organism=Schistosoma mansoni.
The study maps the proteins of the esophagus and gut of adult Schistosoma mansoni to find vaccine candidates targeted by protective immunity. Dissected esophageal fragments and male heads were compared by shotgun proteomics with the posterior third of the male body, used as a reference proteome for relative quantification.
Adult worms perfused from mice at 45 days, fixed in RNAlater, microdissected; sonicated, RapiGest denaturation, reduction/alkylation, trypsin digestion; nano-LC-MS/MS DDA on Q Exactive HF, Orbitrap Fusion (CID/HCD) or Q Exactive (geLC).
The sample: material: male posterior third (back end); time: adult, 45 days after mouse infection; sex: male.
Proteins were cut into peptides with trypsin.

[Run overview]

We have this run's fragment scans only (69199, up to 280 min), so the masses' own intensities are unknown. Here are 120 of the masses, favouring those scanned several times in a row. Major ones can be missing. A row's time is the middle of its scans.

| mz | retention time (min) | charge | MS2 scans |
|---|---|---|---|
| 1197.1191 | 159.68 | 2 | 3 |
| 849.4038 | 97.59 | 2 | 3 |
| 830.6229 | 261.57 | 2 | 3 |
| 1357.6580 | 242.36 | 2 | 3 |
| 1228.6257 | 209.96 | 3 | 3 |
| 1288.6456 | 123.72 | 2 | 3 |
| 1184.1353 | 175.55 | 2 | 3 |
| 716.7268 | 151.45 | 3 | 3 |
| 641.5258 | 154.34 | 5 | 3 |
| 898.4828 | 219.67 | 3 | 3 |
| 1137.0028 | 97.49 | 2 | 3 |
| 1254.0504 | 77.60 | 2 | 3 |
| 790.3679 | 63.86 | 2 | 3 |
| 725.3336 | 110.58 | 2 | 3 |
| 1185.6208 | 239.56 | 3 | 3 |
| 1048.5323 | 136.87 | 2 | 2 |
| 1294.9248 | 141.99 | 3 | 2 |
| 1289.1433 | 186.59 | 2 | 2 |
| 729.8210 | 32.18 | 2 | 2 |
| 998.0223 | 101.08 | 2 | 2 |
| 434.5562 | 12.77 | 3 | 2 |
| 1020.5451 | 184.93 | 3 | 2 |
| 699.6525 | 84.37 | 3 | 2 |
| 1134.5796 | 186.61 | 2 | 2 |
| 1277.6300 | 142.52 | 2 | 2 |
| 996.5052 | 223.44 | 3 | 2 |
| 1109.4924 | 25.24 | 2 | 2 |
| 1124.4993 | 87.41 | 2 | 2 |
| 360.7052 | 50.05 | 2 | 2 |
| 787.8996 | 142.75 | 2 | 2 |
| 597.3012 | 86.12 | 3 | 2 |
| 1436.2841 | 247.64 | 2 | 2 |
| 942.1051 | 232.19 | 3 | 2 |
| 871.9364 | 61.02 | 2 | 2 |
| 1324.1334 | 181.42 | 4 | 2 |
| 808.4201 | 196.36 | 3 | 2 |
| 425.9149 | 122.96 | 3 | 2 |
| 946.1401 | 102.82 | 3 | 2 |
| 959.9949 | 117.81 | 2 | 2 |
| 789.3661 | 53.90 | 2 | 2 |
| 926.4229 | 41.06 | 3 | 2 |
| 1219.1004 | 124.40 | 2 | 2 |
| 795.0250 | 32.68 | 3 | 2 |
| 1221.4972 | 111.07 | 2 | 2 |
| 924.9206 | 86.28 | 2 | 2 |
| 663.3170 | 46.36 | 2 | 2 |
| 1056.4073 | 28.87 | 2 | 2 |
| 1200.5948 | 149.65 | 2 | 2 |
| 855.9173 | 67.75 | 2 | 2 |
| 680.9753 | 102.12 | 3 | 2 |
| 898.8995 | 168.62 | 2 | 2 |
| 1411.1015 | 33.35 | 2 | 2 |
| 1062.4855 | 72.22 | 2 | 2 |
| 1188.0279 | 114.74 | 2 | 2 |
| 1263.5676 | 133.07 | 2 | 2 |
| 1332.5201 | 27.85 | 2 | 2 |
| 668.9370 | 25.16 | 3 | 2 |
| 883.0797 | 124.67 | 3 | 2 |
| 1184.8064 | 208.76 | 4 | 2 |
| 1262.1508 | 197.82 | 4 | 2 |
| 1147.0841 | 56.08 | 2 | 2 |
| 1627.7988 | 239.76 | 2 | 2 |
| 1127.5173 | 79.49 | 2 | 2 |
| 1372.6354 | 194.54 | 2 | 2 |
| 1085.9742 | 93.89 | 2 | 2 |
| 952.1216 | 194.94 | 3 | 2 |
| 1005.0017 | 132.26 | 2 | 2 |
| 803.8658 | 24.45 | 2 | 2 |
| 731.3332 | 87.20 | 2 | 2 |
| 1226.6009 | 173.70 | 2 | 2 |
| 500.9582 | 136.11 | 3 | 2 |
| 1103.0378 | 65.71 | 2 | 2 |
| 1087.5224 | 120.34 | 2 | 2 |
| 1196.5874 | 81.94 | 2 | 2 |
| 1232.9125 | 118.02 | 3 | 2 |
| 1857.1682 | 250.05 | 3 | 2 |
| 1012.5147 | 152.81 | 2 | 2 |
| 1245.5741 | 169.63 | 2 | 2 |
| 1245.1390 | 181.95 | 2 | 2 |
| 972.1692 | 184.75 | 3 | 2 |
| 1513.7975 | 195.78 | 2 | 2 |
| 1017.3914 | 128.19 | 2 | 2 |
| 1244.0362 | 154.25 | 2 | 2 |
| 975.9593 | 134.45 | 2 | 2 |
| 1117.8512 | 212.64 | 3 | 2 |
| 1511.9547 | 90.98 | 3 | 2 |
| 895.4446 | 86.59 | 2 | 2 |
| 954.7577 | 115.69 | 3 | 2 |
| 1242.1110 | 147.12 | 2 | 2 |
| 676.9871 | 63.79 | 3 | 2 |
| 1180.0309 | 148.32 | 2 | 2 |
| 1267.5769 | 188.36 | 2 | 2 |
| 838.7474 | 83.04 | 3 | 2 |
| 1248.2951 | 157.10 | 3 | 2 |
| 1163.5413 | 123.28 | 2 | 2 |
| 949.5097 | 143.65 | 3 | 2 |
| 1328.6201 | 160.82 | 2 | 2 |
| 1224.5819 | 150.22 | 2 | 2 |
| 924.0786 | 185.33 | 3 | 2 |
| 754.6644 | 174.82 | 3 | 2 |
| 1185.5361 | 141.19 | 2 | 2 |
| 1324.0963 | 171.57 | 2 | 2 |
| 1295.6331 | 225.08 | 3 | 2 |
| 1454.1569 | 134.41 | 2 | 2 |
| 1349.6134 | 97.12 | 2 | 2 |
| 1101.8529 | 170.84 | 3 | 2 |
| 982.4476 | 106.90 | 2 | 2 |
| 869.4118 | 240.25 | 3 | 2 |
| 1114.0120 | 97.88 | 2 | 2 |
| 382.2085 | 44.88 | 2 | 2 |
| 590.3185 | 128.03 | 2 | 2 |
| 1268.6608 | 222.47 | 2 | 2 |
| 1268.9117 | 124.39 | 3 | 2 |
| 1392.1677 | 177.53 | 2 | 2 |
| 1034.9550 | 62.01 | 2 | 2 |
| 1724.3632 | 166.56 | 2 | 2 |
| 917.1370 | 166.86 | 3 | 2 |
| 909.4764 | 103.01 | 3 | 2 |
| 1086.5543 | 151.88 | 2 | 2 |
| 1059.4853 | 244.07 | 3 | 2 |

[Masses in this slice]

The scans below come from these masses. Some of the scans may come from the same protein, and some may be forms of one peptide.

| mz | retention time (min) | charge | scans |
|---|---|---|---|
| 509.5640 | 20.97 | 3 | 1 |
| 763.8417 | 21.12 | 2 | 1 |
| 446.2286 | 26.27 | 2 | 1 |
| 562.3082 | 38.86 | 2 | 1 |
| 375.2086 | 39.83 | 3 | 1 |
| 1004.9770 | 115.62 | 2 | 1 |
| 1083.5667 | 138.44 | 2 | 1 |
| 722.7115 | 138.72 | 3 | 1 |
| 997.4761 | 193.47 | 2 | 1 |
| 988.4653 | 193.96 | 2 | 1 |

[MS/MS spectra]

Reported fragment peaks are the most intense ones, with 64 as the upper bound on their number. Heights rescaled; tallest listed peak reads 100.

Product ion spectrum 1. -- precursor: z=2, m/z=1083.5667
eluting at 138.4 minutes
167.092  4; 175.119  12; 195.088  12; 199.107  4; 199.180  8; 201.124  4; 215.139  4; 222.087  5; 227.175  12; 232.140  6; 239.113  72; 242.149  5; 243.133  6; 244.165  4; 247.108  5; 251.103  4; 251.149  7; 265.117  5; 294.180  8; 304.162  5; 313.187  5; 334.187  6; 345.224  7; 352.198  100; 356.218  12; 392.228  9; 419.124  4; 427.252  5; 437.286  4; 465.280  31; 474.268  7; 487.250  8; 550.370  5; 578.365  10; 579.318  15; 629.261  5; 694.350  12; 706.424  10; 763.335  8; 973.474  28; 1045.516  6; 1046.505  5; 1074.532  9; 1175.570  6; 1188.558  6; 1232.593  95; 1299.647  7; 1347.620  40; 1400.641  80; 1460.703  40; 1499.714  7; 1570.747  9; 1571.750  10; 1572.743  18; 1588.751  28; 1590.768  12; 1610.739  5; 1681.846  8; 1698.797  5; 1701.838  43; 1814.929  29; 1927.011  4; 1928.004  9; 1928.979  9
Candidates:
#1 THLLLQLDGTTPIC[Carbamidomethyl]EEIGR - firm
Protein: Mitochondrial-processing peptidase subunit beta (A0A3Q0KC72)
Peak annotations: [(175.119, "y1"), (199.107, "TP internal"), (199.180, "LL-CO internal"), (215.139, "EI-CO internal"), (227.175, "LL internal"), (232.140, "y2"), (239.113, "b2"), (242.149, "LQ internal"), (243.133, "EI internal"), (251.149, "HL internal"), (334.187, "b3-H2O"), (345.224, "y3"), (352.198, "b3"), (419.124, "C[Carbamidomethyl]EE internal"), (437.286, "a4"), (465.280, "b4"), (474.268, "y4"), (550.370, "a5"), (578.365, "b5"), (629.261, "PIC[Carbamidomethyl]EE internal"), (706.424, "b6"), (763.335, "y6"), (973.474, "y8"), (1074.532, "y9"), (1175.570, "y10"), (1232.593, "y11"), (1347.620, "y12"), (1460.703, "y13"), (1570.747, "y14-H2O"), (1571.750, "y14-H2O iso1"), (1572.743, "y14-H2O iso2"), (1588.751, "y14"), (1701.838, "y15"), (1814.929, "y16"), (1928.004, "y17")]

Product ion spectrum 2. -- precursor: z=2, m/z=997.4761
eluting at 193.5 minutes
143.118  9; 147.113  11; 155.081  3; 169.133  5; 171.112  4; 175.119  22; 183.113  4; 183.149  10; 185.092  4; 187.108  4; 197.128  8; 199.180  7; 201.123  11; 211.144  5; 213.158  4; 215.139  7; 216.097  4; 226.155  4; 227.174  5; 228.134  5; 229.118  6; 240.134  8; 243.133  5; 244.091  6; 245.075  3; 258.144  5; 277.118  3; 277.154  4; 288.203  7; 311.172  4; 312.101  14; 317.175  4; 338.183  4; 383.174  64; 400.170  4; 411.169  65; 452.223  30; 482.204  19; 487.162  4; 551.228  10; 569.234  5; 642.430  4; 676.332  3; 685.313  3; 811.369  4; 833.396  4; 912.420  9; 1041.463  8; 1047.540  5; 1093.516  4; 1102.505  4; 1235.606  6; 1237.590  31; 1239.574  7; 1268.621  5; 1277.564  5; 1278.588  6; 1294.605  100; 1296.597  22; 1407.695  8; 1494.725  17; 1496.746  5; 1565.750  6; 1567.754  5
Candidates:
#1 C[Carbamidomethyl]PAVASIGPVETMLDYNR isolated at M+1 - firm
Protein: Mitochondrial-processing peptidase subunit beta (A0A3Q0KC72)
Peak annotations: [(175.119, "y1"), (240.134, "VAS-H2O internal"), (258.144, "VAS internal"), (452.223, "y3"), (811.369, "y6"), (912.420, "y7"), (1041.463, "y8"), (1237.590, "y10"), (1277.564, "y11-NH3"), (1294.605, "y11"), (1407.695, "y12"), (1494.725, "y13"), (1565.750, "y14")]

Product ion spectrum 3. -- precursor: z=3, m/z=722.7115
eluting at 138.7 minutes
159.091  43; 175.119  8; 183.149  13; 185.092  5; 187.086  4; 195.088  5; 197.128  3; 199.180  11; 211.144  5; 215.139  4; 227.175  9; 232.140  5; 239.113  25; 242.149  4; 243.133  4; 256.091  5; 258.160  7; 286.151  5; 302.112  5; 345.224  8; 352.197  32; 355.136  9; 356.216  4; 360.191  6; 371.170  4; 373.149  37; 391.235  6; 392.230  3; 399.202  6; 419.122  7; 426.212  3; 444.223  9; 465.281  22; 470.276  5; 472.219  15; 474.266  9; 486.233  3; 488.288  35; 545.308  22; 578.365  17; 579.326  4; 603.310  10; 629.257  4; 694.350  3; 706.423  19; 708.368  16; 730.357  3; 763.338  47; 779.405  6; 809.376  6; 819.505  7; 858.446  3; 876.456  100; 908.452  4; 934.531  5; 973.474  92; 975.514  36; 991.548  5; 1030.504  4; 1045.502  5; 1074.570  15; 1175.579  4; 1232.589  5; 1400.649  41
Same neutral mass as scan 1, in a different charge state and at about the same time. Recurring here: scan 1's y1, y2, y3, y4, y6, y8, y10 and y11.
Candidates:
#1 THLLLQLDGTTPIC[Carbamidomethyl]EEIGR - firm
Protein: Mitochondrial-processing peptidase subunit beta (A0A3Q0KC72)
Peak annotations: [(175.119, "y1"), (232.140, "y2"), (239.113, "b2"), (345.224, "y3"), (352.197, "b3"), (419.122, "C[Carbamidomethyl]EE internal"), (465.281, "b4"), (472.219, "TPIC[Carbamidomethyl] internal"), (474.266, "y4"), (578.365, "b5"), (603.310, "y5"), (629.257, "PIC[Carbamidomethyl]EE internal"), (706.423, "b6"), (763.338, "y6"), (819.505, "b7"), (934.531, "b8"), (973.474, "y8"), (991.548, "b9"), (1175.579, "y10"), (1232.589, "y11")]

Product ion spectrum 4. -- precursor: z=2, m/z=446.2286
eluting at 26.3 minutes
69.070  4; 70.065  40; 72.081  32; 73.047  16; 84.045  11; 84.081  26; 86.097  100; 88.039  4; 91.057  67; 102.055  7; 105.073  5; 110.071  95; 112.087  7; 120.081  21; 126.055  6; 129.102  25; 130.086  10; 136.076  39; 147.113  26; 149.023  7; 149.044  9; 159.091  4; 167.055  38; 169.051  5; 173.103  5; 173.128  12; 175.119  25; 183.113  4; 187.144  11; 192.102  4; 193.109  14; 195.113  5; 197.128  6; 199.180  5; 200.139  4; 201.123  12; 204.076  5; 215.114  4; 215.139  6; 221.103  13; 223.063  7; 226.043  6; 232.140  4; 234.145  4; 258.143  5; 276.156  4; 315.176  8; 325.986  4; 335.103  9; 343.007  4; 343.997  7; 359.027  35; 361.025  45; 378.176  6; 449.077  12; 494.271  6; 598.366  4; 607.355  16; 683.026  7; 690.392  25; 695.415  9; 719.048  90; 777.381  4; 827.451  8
Candidates:
#1 HM[Oxidation]LVYGR - firm
Protein: Mitochondrial-processing peptidase subunit beta (A0A3Q0KC72)
Peak annotations: [(72.081, "imm. V"), (86.097, "imm. L/I"), (110.071, "imm. H"), (112.087, "imm. R-NH3"), (136.076, "imm. Y"), (175.119, "y1"), (215.114, "y2-NH3"), (221.103, "b2-CH4SO"), (232.140, "y2"), (378.176, "y3-NH3"), (494.271, "y4"), (607.355, "y5"), (690.392, "y6-CH4SO")]

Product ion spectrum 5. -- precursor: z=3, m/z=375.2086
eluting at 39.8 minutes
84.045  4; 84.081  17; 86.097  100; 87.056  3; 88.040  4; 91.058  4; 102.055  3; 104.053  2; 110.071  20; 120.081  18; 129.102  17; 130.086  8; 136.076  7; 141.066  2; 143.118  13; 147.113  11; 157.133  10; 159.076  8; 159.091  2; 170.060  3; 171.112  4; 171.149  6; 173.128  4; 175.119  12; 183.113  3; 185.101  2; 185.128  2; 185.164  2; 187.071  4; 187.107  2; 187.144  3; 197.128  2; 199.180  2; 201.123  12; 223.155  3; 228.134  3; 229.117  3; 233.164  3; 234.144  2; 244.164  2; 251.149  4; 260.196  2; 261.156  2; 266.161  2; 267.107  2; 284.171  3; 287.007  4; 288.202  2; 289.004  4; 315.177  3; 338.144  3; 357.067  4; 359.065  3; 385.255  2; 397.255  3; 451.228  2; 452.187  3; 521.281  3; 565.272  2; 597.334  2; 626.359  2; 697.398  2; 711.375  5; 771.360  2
Candidates:
#1 IDALNAEHIK - firm
Protein: Mitochondrial-processing peptidase subunit beta (A0A3Q0KC72)
Peak annotations: [(84.045, "imm. E-H2O"), (84.081, "imm. K-NH3"), (86.097, "imm. L/I"), (87.056, "imm. N"), (88.040, "imm. D"), (102.055, "imm. E"), (110.071, "imm. H"), (129.102, "y1-H2O"), (130.086, "y1-NH3"), (147.113, "y1"), (157.133, "AL-CO internal"), (159.076, "DA-CO internal"), (185.128, "AL internal"), (187.071, "DA internal"), (201.123, "a2"), (223.155, "HI-CO internal"), (228.134, "LN internal"), (229.117, "b2"), (251.149, "HI internal"), (260.196, "y2"), (267.107, "EH internal"), (338.144, "AEH internal"), (397.255, "y3"), (451.228, "AEHI internal"), (452.187, "NAEH internal"), (597.334, "y5"), (711.375, "y6")]

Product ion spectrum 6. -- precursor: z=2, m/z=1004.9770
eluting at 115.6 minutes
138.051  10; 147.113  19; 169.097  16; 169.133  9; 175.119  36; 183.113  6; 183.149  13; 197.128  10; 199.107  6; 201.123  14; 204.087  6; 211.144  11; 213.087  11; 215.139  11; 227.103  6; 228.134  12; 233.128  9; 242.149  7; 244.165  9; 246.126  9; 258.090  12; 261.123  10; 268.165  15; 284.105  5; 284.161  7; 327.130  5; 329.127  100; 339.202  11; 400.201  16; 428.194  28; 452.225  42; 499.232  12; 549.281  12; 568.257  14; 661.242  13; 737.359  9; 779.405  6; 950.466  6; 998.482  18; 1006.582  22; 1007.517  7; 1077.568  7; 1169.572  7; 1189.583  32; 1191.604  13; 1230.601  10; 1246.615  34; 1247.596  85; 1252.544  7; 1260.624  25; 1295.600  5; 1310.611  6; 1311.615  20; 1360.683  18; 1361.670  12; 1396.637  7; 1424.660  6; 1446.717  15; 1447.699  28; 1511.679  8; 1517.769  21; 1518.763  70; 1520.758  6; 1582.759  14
Candidates:
#1 C[Carbamidomethyl]PAVASIGPVETM[Oxidation]LDYNR - good
Protein: Mitochondrial-processing peptidase subunit beta (A0A3Q0KC72)
Peak annotations: [(175.119, "y1"), (242.149, "AVA internal"), (258.090, "b2"), (268.165, "PAV internal"), (329.127, "b3"), (339.202, "PAVA internal"), (400.201, "a4"), (428.194, "b4"), (452.225, "y3"), (499.232, "b5"), (568.257, "b6-H2O"), (1189.583, "y10-CH4SO"), (1310.611, "y11"), (1311.615, "b13-H2O"), (1446.717, "y13-CH4SO")]

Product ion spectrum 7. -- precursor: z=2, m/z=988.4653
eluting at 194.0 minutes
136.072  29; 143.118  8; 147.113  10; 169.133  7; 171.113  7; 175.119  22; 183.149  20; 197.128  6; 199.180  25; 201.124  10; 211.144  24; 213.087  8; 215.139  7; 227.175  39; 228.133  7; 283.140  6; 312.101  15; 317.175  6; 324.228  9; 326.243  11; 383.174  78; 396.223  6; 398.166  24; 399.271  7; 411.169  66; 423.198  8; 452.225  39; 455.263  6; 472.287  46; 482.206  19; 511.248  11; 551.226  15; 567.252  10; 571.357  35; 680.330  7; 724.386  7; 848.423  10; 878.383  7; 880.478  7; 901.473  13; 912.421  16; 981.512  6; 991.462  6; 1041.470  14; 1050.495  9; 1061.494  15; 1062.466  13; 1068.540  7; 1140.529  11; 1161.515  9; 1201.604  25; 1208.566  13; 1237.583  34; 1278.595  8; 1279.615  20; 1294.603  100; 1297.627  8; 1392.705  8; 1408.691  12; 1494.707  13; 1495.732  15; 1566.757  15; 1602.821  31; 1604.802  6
Candidates:
#1 C[Pyro-carbamidomethyl]PAVASIGPVETMLDYNR - fair
Protein: Mitochondrial-processing peptidase subunit beta (A0A3Q0KC72), if the peptide is right
Peak annotations: [(175.119, "y1"), (312.101, "b3"), (383.174, "a4"), (411.169, "b4"), (452.225, "y3"), (482.206, "b5"), (551.226, "b6-H2O"), (567.252, "y4"), (680.330, "y5"), (912.421, "y7"), (1041.470, "y8"), (1140.529, "y9"), (1237.583, "y10"), (1278.595, "b13-H2O"), (1294.603, "y11"), (1494.707, "y13")]

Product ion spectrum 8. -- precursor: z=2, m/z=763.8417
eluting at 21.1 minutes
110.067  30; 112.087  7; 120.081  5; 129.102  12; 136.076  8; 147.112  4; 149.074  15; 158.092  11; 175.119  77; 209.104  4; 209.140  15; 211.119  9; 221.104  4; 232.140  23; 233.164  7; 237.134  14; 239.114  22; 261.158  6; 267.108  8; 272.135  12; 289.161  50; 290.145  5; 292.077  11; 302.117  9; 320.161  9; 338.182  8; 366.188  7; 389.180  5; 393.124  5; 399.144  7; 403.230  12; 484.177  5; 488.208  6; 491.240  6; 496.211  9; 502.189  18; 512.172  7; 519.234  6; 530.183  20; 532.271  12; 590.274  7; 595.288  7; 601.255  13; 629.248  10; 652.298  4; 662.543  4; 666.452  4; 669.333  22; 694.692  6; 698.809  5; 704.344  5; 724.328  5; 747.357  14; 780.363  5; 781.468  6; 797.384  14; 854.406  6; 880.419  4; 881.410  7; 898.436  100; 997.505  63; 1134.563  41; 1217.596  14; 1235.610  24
Candidates:
#1 MC[Carbamidomethyl]THVTQHEIDR - firm
Protein: Mitochondrial-processing peptidase subunit beta (A0A3Q0KC72)
Peak annotations: [(112.087, "imm. R-NH3"), (158.092, "y1-NH3"), (175.119, "y1"), (209.140, "HV-CO internal"), (211.119, "TH-CO internal"), (221.104, "TH-H2O internal"), (237.134, "HV internal"), (239.114, "TH internal"), (267.108, "HE internal"), (272.135, "y2-H2O"), (290.145, "y2"), (292.077, "b2"), (338.182, "THV internal"), (393.124, "b3"), (399.144, "C[Carbamidomethyl]TH internal"), (403.230, "y3"), (496.211, "TQHE internal"), (502.189, "a4"), (512.172, "b4-H2O"), (530.183, "b4"), (532.271, "y4"), (601.255, "a5"), (629.248, "b5"), (652.298, "y5-NH3"), (669.333, "y5"), (780.363, "y6-NH3"), (797.384, "y6"), (880.419, "y7-H2O"), (881.410, "y7-NH3"), (898.436, "y7"), (997.505, "y8"), (1134.563, "y9"), (1217.596, "y10-H2O"), (1235.610, "y10")]

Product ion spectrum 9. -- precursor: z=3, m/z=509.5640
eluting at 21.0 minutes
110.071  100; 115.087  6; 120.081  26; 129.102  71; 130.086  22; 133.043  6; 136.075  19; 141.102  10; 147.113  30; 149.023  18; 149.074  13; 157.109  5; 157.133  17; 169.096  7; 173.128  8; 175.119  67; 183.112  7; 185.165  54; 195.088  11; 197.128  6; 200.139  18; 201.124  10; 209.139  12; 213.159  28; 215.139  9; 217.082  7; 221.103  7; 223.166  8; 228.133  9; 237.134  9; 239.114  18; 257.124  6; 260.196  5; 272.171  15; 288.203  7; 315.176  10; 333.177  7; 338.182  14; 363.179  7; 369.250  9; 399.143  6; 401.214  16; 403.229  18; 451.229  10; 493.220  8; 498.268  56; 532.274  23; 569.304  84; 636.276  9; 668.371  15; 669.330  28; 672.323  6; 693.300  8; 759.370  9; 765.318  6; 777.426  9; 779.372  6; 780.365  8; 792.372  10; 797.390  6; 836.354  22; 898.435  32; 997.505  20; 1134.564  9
The same neutral mass as scan 8, in a different charge state and at about the same time. The peaks in common include that scan's y1, y3, y4, y5, y6, y7, y8 and y9.
Candidates:
#1 MC[Carbamidomethyl]THVTQHEIDR - firm
Protein: Mitochondrial-processing peptidase subunit beta (A0A3Q0KC72)
Peak annotations: [(110.071, "imm. H"), (133.043, "imm. C(cam)"), (157.109, "y1-H2O"), (175.119, "y1"), (338.182, "THV internal"), (399.143, "C[Carbamidomethyl]TH internal"), (403.229, "y3"), (532.274, "y4"), (669.330, "y5"), (779.372, "y6-H2O"), (780.365, "y6-NH3"), (797.390, "y6"), (898.435, "y7"), (997.505, "y8"), (1134.564, "y9")]

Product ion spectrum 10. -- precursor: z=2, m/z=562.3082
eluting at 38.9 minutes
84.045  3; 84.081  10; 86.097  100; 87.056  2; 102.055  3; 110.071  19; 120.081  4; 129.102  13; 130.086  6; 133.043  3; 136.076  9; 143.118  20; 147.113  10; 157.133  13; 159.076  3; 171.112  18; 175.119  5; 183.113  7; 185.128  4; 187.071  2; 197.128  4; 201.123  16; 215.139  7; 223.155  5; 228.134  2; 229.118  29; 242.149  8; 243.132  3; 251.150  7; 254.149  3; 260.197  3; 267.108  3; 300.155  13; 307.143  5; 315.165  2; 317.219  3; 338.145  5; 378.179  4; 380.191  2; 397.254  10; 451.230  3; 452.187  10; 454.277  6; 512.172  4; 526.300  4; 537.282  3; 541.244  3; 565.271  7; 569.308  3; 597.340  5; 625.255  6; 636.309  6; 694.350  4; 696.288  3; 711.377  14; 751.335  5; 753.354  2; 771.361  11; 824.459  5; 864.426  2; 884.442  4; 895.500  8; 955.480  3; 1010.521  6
The same neutral mass as scan 5, in a different charge state. Recurring here: that scan's b2, y1, y2, y3, y5 and y6.
Candidates:
#1 IDALNAEHIK - firm
Protein: Mitochondrial-processing peptidase subunit beta (A0A3Q0KC72)
Peak annotations: [(84.045, "imm. E-H2O"), (84.081, "imm. K-NH3"), (86.097, "imm. L/I"), (87.056, "imm. N"), (102.055, "imm. E"), (110.071, "imm. H"), (129.102, "y1-H2O"), (130.086, "y1-NH3"), (147.113, "y1"), (157.133, "AL-CO internal"), (159.076, "DA-CO internal"), (185.128, "AL internal"), (187.071, "DA internal"), (201.123, "a2"), (223.155, "HI-CO internal"), (228.134, "LN internal"), (229.118, "b2"), (251.150, "HI internal"), (260.197, "y2"), (267.108, "EH internal"), (300.155, "b3"), (338.145, "AEH internal"), (380.191, "EHI internal"), (397.254, "y3"), (451.230, "AEHI internal"), (452.187, "NAEH internal"), (526.300, "y4"), (597.340, "y5"), (694.350, "y6-NH3"), (711.377, "y6"), (824.459, "y7"), (864.426, "b8"), (895.500, "y8"), (1010.521, "y9")]
Probably mixed in: GLALSDDHGIK, 2+, precursor 563.30. Ions: b2 171.112, b3 242.149, y3 317.219, y4 454.277, y7 771.361, y8 884.442, y9 955.480

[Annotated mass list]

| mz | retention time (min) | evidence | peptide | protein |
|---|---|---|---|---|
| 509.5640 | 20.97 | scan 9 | MC[Carbamidomethyl]THVTQHEIDR | Mitochondrial-processing peptidase subunit beta (A0A3Q0KC72) |
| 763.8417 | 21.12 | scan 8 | MC[Carbamidomethyl]THVTQHEIDR | Mitochondrial-processing peptidase subunit beta (A0A3Q0KC72) |
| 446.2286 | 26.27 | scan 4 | HM[Oxidation]LVYGR | Mitochondrial-processing peptidase subunit beta (A0A3Q0KC72) |
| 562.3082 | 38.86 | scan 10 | IDALNAEHIK | Mitochondrial-processing peptidase subunit beta (A0A3Q0KC72) |
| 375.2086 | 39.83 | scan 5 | IDALNAEHIK | Mitochondrial-processing peptidase subunit beta (A0A3Q0KC72) |
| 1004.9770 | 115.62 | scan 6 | C[Carbamidomethyl]PAVASIGPVETM[Oxidation]LDYNR | Mitochondrial-processing peptidase subunit beta (A0A3Q0KC72) |
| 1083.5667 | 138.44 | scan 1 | THLLLQLDGTTPIC[Carbamidomethyl]EEIGR | Mitochondrial-processing peptidase subunit beta (A0A3Q0KC72) |
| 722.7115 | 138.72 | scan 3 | THLLLQLDGTTPIC[Carbamidomethyl]EEIGR | Mitochondrial-processing peptidase subunit beta (A0A3Q0KC72) |
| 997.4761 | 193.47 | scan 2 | C[Carbamidomethyl]PAVASIGPVETMLDYNR isolated at M+1 | Mitochondrial-processing peptidase subunit beta (A0A3Q0KC72) |
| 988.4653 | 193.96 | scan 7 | C[Pyro-carbamidomethyl]PAVASIGPVETMLDYNR (uncertain) | Mitochondrial-processing peptidase subunit beta (A0A3Q0KC72), if the peptide is right |

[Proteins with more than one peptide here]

- Scans 1, 2, 3, 4, 5, 6, 8, 9 and 10: 5 peptides of Mitochondrial-processing peptidase subunit beta (A0A3Q0KC72). These scans cover residues 373-384, 391-416, 427-436 and 447-464 of its 474 residues. Scan 7 may belong here too.